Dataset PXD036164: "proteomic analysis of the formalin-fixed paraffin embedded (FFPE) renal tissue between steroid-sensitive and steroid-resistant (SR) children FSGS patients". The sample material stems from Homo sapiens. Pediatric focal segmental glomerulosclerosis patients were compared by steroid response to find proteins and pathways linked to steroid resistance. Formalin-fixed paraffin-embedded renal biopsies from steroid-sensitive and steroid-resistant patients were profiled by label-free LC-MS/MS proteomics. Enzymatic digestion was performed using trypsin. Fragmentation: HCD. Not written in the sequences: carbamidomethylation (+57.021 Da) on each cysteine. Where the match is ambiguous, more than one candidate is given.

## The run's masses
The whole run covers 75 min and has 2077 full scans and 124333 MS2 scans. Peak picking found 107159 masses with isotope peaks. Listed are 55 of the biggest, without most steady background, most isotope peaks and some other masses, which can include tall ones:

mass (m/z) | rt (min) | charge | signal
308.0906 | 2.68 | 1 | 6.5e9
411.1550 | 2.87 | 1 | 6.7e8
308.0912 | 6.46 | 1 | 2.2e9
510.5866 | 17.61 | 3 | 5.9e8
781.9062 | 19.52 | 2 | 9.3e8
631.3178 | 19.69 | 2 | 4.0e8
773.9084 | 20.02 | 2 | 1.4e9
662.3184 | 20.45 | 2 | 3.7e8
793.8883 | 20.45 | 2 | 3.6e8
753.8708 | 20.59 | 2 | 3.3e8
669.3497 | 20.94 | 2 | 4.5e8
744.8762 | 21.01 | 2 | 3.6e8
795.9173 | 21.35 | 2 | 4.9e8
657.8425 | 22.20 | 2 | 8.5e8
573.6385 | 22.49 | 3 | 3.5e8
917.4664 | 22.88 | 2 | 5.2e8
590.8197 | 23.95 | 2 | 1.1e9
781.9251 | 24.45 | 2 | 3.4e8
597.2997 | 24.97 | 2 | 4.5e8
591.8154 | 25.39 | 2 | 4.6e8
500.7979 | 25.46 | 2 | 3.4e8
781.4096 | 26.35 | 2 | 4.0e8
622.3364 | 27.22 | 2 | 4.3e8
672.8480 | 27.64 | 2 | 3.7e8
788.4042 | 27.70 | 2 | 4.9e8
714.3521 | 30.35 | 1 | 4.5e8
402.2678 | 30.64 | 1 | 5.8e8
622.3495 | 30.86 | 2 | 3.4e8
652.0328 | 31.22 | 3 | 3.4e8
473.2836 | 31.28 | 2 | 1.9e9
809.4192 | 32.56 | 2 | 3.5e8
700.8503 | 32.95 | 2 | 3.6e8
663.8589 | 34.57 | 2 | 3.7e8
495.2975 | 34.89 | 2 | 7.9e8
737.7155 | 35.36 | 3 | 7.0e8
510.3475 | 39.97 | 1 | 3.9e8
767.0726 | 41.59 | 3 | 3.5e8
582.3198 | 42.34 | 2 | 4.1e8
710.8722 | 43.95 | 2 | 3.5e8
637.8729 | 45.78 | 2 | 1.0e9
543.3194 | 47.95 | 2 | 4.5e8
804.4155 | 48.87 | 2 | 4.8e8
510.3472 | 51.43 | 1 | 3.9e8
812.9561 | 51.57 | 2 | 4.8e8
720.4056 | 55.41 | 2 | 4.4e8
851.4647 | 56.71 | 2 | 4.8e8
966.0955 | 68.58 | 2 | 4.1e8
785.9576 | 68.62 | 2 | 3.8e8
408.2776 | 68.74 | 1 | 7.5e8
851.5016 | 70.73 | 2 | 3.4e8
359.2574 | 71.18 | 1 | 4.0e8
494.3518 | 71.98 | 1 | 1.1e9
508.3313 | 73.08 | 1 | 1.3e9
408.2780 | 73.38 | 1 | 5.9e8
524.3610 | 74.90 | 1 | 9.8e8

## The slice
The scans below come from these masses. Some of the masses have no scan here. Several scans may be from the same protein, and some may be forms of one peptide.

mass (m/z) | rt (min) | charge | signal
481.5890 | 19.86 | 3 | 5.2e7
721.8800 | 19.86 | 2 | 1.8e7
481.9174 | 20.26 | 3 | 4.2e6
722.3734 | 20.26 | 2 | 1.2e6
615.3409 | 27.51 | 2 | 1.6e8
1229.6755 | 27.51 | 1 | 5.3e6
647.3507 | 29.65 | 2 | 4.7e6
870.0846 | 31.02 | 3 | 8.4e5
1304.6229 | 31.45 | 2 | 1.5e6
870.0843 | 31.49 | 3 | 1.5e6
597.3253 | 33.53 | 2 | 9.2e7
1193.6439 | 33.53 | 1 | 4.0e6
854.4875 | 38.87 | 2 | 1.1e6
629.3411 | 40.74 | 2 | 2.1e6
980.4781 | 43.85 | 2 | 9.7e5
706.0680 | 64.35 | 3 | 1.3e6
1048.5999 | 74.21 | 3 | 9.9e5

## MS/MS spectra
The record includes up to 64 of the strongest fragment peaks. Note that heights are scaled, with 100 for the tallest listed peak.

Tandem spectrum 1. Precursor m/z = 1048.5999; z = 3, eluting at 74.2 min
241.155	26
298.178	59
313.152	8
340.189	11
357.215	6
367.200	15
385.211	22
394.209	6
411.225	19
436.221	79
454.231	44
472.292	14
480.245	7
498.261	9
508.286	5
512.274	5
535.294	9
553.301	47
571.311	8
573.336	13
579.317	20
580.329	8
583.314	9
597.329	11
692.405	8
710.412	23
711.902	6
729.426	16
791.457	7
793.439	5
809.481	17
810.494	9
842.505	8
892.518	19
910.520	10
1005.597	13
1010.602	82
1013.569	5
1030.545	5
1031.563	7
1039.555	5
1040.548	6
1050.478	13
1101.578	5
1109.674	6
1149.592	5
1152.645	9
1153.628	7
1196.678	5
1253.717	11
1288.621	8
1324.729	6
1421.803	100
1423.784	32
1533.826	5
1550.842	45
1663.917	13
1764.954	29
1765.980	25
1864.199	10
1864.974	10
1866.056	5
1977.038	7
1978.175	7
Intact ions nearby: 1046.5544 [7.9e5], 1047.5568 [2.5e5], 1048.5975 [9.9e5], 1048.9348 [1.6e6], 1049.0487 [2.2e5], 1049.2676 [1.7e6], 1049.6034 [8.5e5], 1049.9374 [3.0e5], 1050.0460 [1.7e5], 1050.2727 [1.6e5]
Peak identities:
ion	m/z
y_4	472.292
y_5 +T	573.336
y_7 +GV	729.426
y_8 +L	842.505
y_10 +PA	1010.602
y_11 +V	1109.674
y_12 +S	1196.678
y_13 +G	1253.717
y_15 +PA	1421.803
y_16 +E	1550.842
y_17 +I	1663.917
y_18 +T	1764.954
y_29^2+	1423.784
b_2 +[+27.9949]-VL	241.155
b_3 +G	298.178
b_4 +S	385.211
b_6 +SV	571.311
y_16-17	1533.826
b_4-18	367.200
b_5-18	454.231
b_6-18	553.301
a_4	357.215
internal PAGS	313.152
internal PLE	340.189
internal PLEA	411.225
internal PLEASV	597.329
Match: [+27.9949]-VLGSSVPLEASVLVTIEPAGSVPALGVTPTVR
Confidence: 90%
Alternatives: nothing close
Source protein: Basement membrane-specific heparan sulfate proteoglycan core protein (HSPG2, P98160)

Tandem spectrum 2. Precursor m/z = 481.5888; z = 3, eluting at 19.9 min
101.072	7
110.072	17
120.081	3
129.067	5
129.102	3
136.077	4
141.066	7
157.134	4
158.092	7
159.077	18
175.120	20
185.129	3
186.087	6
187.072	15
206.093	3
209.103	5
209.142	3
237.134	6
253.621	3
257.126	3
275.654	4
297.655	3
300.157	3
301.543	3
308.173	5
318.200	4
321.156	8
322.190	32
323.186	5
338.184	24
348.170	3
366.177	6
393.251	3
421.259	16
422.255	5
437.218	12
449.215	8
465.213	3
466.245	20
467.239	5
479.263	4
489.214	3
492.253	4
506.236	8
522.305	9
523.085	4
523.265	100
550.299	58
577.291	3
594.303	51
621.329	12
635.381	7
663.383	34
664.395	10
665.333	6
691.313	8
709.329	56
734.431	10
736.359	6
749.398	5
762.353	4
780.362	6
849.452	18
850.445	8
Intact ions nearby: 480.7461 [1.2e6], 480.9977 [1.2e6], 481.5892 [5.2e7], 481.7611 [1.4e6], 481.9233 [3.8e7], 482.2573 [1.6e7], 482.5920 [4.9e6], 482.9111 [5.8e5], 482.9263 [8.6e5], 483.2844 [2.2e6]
Peak identities:
ion	m/z
y_1 +R	175.120
y_2 +Y	338.184
y_3 +Q	466.245
y_4 +G	523.265
y_5 +A	594.303
y_5^2+	297.655
y_6 +D	709.329
y_7 +A	780.362
y_12^2+	665.333
b_2 +IA	185.129
b_3 +H	322.190
b_4 +V	421.259
b_5 +E	550.299
b_5^2+	275.654
b_6 +L	663.383
b_7 +A	734.431
b_8 +D	849.452
y_1-17	158.092
y_2-17	321.156
y_3-17	449.215
y_4-17	506.236
y_4-17^2+	253.621
y_6-18	691.313
y_7-18	762.353
b_6-18^2+	323.186
a_2	157.134
a_5	522.305
internal AG	129.067
internal AD-28	159.077
internal GQ	186.087
internal AD	187.072
internal AH	209.103
internal HV-28	209.142
internal HV	237.134
internal AGQ	257.126
internal LAD	300.157
internal AHV	308.173
internal HVE-18	348.170
internal HVE	366.177
internal AHVE	437.218
internal HVEL	479.263
imm(Q)	101.072
imm(H)	110.072
imm(Y)	136.077
Match: IAHVELADAGQYR
Confidence: 99%
Alternatives: nothing close
Source protein: Basement membrane-specific heparan sulfate proteoglycan core protein (HSPG2, P98160)

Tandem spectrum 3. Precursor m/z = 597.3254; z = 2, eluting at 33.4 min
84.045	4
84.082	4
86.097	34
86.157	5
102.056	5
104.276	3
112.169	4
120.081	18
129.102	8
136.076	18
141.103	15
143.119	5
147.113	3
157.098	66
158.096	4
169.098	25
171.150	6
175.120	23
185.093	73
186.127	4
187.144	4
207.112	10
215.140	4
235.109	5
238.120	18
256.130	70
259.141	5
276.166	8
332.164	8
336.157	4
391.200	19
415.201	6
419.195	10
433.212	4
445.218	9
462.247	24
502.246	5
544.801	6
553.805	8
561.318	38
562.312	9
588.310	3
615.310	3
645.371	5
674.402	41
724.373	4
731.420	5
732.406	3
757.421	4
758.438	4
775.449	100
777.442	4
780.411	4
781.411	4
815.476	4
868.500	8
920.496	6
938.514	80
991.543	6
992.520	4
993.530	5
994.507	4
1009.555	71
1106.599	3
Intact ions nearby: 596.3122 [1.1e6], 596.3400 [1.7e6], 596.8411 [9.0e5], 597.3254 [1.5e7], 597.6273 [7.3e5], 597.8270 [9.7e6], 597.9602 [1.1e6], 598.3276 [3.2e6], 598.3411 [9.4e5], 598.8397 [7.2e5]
Peak identities:
ion	m/z
y_1 +R	175.120
y_2 +T	276.166
y_3 +W	462.247
y_4 +V	561.318
y_5 +L	674.402
y_6 +T	775.449
y_7 +Y	938.514
y_8 +A	1009.555
y_9 +P	1106.599
y_9^2+	553.805
b_2 +SP	185.093
b_3 +A	256.130
b_4 +Y	419.195
y_1-17	158.096
y_2-17	259.141
y_3-17	445.218
y_7-18	920.496
y_8-18	991.543
y_8-17	992.520
y_9-18^2+	544.801
b_3-18	238.120
b_6-18	615.310
a_2	157.098
a_4	391.200
internal PA-28	141.103
internal PA	169.098
internal TL-28	187.144
internal AY-28	207.112
internal TL	215.140
internal AY	235.109
internal PAY	332.164
internal AYT	336.157
internal PAYT	433.212
imm(L/I)	86.097
imm(Y)	136.076
Match: SPAYTLVWTR
Confidence: 99%
Alternatives: nothing close
Source protein: Basement membrane-specific heparan sulfate proteoglycan core protein (HSPG2, P98160)

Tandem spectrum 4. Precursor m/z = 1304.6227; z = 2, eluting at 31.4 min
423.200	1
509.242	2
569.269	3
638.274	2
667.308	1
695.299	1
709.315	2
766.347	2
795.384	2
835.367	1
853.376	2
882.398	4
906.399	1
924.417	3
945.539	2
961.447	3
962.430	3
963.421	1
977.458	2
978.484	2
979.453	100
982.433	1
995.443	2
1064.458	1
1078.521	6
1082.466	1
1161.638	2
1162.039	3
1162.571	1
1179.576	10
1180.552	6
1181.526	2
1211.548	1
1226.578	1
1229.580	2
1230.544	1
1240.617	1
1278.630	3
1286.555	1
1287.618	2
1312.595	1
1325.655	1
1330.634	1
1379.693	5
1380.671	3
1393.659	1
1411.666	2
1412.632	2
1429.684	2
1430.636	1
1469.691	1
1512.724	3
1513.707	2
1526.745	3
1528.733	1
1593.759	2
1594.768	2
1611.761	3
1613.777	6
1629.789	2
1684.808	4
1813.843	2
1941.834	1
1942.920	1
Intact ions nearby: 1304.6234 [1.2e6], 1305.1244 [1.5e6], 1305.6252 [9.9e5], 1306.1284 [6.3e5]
Peak identities:
ion	m/z
y_5	569.269
y_8 +PSE	882.398
y_9 +P	979.453
y_10 +V	1078.521
y_11 +T	1179.576
y_12 +V	1278.630
y_13 +T	1379.693
y_14 +F	1526.745
y_15 +S	1613.777
y_16 +A	1684.808
y_17 +E	1813.843
b_8	667.308
b_10 +QE	924.417
b_11 +A	995.443
b_12 +S	1082.466
b_15 +FTV	1429.684
b_17 +TV	1629.789
y_9-18	961.447
y_9-17	962.430
y_23-17^2+	1181.526
b_6-18	423.200
b_10-18	906.399
b_12-18	1064.458
b_13-18	1211.548
b_14-18	1312.595
b_15-18	1411.666
b_15-17	1412.632
b_16-18	1512.724
b_16-17	1513.707
b_17-18	1611.761
Match: AASGPGPEQEASFTVTVPPSEGSSYR
Confidence: 90%
Alternatives: nothing close
Source protein: Basement membrane-specific heparan sulfate proteoglycan core protein (HSPG2, P98160)

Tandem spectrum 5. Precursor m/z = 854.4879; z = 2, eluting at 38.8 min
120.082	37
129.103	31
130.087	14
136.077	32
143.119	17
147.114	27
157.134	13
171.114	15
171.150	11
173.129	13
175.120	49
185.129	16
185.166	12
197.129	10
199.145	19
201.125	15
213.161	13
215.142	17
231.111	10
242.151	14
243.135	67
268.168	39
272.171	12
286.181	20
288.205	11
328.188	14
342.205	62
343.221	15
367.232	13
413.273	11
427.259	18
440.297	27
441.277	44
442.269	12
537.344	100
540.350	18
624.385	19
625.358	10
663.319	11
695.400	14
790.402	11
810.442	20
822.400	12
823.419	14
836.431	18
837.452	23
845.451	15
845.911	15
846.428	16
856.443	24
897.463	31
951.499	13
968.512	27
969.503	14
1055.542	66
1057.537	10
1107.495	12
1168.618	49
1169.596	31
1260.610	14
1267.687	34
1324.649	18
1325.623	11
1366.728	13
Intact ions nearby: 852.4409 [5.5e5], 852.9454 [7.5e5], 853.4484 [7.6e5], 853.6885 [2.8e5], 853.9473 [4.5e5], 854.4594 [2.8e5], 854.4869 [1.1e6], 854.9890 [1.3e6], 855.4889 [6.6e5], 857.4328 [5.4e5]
Peak identities:
ion	m/z
y_1 +K	147.114
y_4 +PPV	440.297
y_5 +P	537.344
y_6 +S	624.385
y_8 +DA	810.442
y_9 +S	897.463
y_10 +A	968.512
y_11 +S	1055.542
y_12 +L	1168.618
y_13 +V	1267.687
b_2 +IQ[+0.9840]	243.135
b_3 +V	342.205
b_4 +V	441.277
b_5 +V	540.350
y_1-18	129.103
y_1-17	130.087
y_10-17	951.499
y_13-18^2+	625.358
a_2	215.142
internal VV-28	171.150
internal LS-28	173.129
internal VL-28	185.166
internal PV	197.129
internal VV	199.145
internal LS	201.125
internal VL	213.161
internal Q[+0.9840]VV	328.188
internal Q[+0.9840]VVV	427.259
Match: IQ[+0.9840]VVVLSASDASPPPVK
Confidence: 98%
Alternatives: nothing close
Source protein: Basement membrane-specific heparan sulfate proteoglycan core protein (HSPG2, P98160)

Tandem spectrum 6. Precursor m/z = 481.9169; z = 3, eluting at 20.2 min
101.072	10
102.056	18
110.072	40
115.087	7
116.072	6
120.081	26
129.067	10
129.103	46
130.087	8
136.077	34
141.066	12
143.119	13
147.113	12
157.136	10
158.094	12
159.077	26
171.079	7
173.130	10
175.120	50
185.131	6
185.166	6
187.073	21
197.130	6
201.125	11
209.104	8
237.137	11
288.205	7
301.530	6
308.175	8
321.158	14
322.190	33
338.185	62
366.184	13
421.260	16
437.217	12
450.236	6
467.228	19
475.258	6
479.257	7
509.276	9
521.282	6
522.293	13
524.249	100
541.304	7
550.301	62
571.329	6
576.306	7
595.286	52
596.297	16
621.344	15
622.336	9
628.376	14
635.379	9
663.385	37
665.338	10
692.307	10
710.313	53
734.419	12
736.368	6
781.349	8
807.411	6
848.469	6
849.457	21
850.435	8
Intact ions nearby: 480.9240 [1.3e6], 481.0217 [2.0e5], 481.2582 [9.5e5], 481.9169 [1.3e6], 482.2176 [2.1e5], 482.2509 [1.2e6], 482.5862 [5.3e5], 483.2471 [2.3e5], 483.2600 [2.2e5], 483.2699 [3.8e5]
Compared with scan 2, the neutral mass is about 0.98 Da heavier. The peaks in common include that scan's b_3, b_4, b_5, b_6, b_7, b_8, y_1 and y_2. Shifted by that mass: that scan's y_3 to 467.228, y_4 to 524.249, y_5 to 595.286, y_6 to 710.313, y_7 to 781.349.
Peak identities:
ion	m/z
y_1 +R	175.120
y_2 +Y	338.185
y_3 +Q[+0.9840]	467.228
y_4 +G	524.249
y_5 +A	595.286
y_6 +D	710.313
y_7 +A	781.349
b_2 +IA	185.131
b_3 +H	322.190
b_4 +V	421.260
b_5 +E	550.301
b_6 +L	663.385
b_7 +A	734.419
b_8 +D	849.457
y_1-17	158.094
y_2-17	321.158
y_6-18	692.307
a_2	157.136
internal AG-28	101.072
internal AG	129.067
internal AD-28	159.077
internal AD	187.073
internal AH	209.104
internal HV	237.137
internal AHV	308.175
internal AHVE	437.217
imm(E)	102.056
imm(H)	110.072
imm(Y)	136.077
Match: IAHVELADAGQ[+0.9840]YR
Confidence: 99%
Alternatives: nothing close
Source protein: Basement membrane-specific heparan sulfate proteoglycan core protein (HSPG2, P98160)

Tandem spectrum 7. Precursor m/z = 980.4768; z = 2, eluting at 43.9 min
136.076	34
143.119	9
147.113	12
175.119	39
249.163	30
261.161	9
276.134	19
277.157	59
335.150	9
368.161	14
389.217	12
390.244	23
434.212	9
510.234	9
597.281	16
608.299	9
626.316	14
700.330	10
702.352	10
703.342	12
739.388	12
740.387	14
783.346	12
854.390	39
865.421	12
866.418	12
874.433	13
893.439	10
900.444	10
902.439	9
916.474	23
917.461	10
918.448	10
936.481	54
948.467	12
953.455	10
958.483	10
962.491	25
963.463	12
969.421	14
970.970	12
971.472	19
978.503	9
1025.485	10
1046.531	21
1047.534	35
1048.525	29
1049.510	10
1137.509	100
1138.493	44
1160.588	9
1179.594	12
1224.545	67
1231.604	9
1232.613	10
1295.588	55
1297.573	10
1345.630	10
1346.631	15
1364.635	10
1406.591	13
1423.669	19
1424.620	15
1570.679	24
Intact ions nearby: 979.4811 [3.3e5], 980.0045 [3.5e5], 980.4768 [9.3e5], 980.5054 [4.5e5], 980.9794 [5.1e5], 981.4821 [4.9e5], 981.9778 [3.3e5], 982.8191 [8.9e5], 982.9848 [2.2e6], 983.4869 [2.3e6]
Peak identities:
ion	m/z
y_1 +R	175.119
y_2 +C	335.150
y_3 +V	434.212
y_4 +Y	597.281
y_6 +GQ[+0.9840]	783.346
y_7 +A	854.390
y_8 +D	969.421
y_10 +PA	1137.509
y_11 +S	1224.545
y_12 +A	1295.588
y_14 +FQ	1570.679
b_2 +LY	277.157
b_3 +I	390.244
y_13-17	1406.591
b_11-17	1160.588
b_13-18	1345.630
b_13-17	1346.631
a_2	249.163
p-18^2+	971.472
internal IF	261.161
internal FQ	276.134
imm(Y)	136.076
Match: LYIFQASPADAGQ[+0.9840]YVCR
Confidence: 98%
Alternatives: nothing close
Source protein: Basement membrane-specific heparan sulfate proteoglycan core protein (HSPG2, P98160)

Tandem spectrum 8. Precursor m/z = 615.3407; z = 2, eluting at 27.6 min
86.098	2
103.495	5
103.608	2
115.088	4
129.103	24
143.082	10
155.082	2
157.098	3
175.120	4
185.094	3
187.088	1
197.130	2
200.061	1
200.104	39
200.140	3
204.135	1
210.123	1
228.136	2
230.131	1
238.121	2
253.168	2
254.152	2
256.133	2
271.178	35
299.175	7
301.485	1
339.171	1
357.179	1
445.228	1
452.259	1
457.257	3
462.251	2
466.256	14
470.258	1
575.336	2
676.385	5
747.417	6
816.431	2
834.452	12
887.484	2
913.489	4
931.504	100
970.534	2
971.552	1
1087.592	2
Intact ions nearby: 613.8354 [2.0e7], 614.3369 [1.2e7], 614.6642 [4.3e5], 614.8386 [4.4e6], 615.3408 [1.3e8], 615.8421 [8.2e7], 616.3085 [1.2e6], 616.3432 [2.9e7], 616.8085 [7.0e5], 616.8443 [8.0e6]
Peak identities:
ion	m/z
y_1 +R	175.120
y_3 +TW	462.251
y_4 +I	575.336
y_5 +T	676.385
y_6 +A	747.417
y_7 +S	834.452
y_8 +P	931.504
y_8^2+	466.256
y_10 +GV	1087.592
b_2 +AA	143.082
b_3 +G	200.104
b_4 +V	299.175
y_3-17	445.228
y_7-18	816.431
y_8-18	913.489
y_8-18^2+	457.257
a_2	115.088
a_4	271.178
internal GV-28	129.103
internal GV	157.098
internal PS	185.094
internal VP	197.130
internal AGV	228.136
internal PSA-18	238.121
internal GVP	254.152
internal PSA	256.133
internal PSAT	357.179
imm(L/I)	86.098
Match: AAGVPSATITWR
Confidence: 99%
Alternatives: nothing close
Source protein: Basement membrane-specific heparan sulfate proteoglycan core protein (HSPG2, P98160)

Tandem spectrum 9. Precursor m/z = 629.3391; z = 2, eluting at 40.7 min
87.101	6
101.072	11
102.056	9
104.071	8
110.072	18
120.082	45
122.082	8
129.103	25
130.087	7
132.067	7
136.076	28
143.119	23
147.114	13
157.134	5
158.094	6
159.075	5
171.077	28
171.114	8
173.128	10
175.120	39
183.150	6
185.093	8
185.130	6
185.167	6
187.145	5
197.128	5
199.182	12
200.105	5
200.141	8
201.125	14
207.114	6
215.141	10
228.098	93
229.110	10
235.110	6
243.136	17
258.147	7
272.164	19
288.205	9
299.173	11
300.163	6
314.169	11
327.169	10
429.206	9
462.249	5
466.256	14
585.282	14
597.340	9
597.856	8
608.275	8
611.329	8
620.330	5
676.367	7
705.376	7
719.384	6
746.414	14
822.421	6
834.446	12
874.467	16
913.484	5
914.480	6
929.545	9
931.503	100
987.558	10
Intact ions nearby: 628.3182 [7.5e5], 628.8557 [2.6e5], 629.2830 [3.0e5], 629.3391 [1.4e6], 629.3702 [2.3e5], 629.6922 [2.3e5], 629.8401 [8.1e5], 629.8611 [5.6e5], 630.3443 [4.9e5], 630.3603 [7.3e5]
Relative to scan 8, the neutral mass is about 28.00 Da heavier. The peaks in common include scan 8's y_1, y_3, y_7, y_8 and y_8^2+. Shifted by that mass: that scan's b_2 to 171.077, b_3 to 228.098, b_4 to 327.169.
Peak identities:
ion	m/z
y_1 +R	175.120
y_3 +TW	462.249
y_7	834.446
y_8 +P	931.503
y_8^2+	466.256
b_2 +[+27.9949]-AA	171.077
b_3 +G	228.098
b_4 +V	327.169
y_1-17	158.094
y_8-18	913.484
y_8-17	914.480
a_3	200.105
a_4	299.173
p-18^2+	620.330
Match: [+27.9949]-AAGVPSATITWR
Confidence: 85%
Alternatives: nothing close
Source protein: Basement membrane-specific heparan sulfate proteoglycan core protein (HSPG2, P98160)

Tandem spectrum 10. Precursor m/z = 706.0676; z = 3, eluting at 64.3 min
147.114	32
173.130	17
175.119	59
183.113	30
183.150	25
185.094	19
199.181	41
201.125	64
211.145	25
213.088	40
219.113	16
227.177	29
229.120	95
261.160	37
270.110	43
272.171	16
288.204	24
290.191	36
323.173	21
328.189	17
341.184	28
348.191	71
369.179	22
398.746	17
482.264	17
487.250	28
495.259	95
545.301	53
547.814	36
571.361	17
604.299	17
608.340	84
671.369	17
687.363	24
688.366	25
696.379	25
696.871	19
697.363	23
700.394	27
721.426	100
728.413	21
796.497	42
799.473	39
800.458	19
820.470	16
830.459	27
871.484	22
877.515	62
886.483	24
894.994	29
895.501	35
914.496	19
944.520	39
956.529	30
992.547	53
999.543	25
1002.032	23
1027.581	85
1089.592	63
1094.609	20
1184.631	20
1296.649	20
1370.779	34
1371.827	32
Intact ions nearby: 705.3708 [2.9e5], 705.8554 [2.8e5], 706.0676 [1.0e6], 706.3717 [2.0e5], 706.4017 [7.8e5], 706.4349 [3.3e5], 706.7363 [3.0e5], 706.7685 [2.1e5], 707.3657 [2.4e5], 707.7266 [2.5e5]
Peak identities:
ion	m/z
y_1 +K	147.114
y_3 +GG	261.160
y_4 +S	348.191
y_5 +F	495.259
y_6 +L	608.340
y_7 +L	721.426
y_9 +GV	877.515
y_10 +D	992.547
y_11 +P	1089.592
y_11^2+	545.301
y_14 +PLA	1370.779
y_17^2+ +EFK[+14.0157]	894.994
y_18^2+ +V	944.520
y_19^2+ +D	1002.032
b_2 +LD	229.120
b_3 +V	328.189
b_5 +EF	604.299
b_8 +K[+14.0157]PL	956.529
b_9 +A	1027.581
y_17-17^2+	886.483
a_2	201.125
p-17^3+	700.394
internal PL-28	183.150
internal PD-28	185.094
internal LL-28	199.181
internal PL	211.145
internal PD	213.088
internal LL	227.177
internal PDG	270.110
internal PDGV	369.179
internal PDGVL	482.264
y_17^2+ 13C	895.501
Match: LDVEFK[+14.0157]PLAPDGVLLFSGGK
Confidence: 85%
Alternatives: nothing close
Source protein: Basement membrane-specific heparan sulfate proteoglycan core protein (HSPG2, P98160)

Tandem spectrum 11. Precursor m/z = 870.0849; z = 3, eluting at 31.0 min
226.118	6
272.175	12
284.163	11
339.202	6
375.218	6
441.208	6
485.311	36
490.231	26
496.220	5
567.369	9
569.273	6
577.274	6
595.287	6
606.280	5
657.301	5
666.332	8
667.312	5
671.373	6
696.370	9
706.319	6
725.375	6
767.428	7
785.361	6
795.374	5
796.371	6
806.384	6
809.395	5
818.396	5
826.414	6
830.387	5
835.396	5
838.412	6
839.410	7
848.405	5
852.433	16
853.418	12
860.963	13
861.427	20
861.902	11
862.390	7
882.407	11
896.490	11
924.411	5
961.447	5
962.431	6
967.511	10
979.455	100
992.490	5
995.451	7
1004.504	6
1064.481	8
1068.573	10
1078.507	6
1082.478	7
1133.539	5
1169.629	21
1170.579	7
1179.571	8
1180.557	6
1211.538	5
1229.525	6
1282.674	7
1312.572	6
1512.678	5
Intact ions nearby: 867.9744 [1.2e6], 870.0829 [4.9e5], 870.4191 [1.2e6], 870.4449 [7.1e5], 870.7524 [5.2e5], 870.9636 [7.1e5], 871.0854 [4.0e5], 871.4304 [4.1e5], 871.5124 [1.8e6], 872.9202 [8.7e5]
Same neutral mass as scan 4, in a different charge state and at about the same time. Shared peaks include scan 4's b_10, b_11, b_12, y_5, y_8, y_9, y_10 and y_11.
Peak identities:
ion	m/z
y_5	569.273
y_7 +SE	785.361
y_8 +P	882.407
y_9 +P	979.455
y_9^2+	490.231
y_10 +V	1078.507
y_11 +T	1179.571
b_6	441.208
b_8 +PE	667.312
b_9 +Q	795.374
b_10 +E	924.411
b_11 +A	995.451
b_12 +S	1082.478
b_13 +F	1229.525
y_9-18	961.447
y_9-17	962.431
b_12-18	1064.481
b_13-18	1211.538
b_14-18	1312.572
b_16-18	1512.678
Match: AASGPGPEQEASFTVTVPPSEGSSYR
Confidence: 90%
Alternatives: nothing close
Source protein: Basement membrane-specific heparan sulfate proteoglycan core protein (HSPG2, P98160)

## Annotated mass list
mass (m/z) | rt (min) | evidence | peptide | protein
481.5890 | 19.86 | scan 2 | IAHVELADAGQYR | HSPG2
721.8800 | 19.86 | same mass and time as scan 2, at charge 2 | IAHVELADAGQYR | HSPG2
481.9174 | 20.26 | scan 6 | IAHVELADAGQ[+0.9840]YR | HSPG2
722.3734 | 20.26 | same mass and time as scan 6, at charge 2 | IAHVELADAGQ[+0.9840]YR | HSPG2
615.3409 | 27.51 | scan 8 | AAGVPSATITWR | HSPG2
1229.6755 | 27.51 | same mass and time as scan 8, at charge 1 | AAGVPSATITWR | HSPG2
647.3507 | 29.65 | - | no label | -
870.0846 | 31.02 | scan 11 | AASGPGPEQEASFTVTVPPSEGSSYR | HSPG2
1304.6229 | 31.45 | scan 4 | AASGPGPEQEASFTVTVPPSEGSSYR | HSPG2
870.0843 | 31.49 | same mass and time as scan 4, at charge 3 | AASGPGPEQEASFTVTVPPSEGSSYR | HSPG2
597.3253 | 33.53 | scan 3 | SPAYTLVWTR | HSPG2
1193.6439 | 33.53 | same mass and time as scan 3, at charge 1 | SPAYTLVWTR | HSPG2
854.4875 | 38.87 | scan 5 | IQ[+0.9840]VVVLSASDASPPPVK | HSPG2
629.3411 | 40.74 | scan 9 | [+27.9949]-AAGVPSATITWR | HSPG2
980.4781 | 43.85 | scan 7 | LYIFQASPADAGQ[+0.9840]YVCR | HSPG2
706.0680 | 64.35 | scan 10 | LDVEFK[+14.0157]PLAPDGVLLFSGGK | HSPG2
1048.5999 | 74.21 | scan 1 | [+27.9949]-VLGSSVPLEASVLVTIEPAGSVPALGVTPTVR | HSPG2

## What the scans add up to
- Scans 1, 2, 3, 4, 5, 6, 7, 8, 9, 10 and 11: 8 peptides of Basement membrane-specific heparan sulfate proteoglycan core protein (HSPG2, P98160). These scans cover residues 1799-1808, 1979-1990, 2038-2054, 2296-2312, 2409-2440, 2993-3018, 3542-3554 and 3953-3972 of its 4391 residues.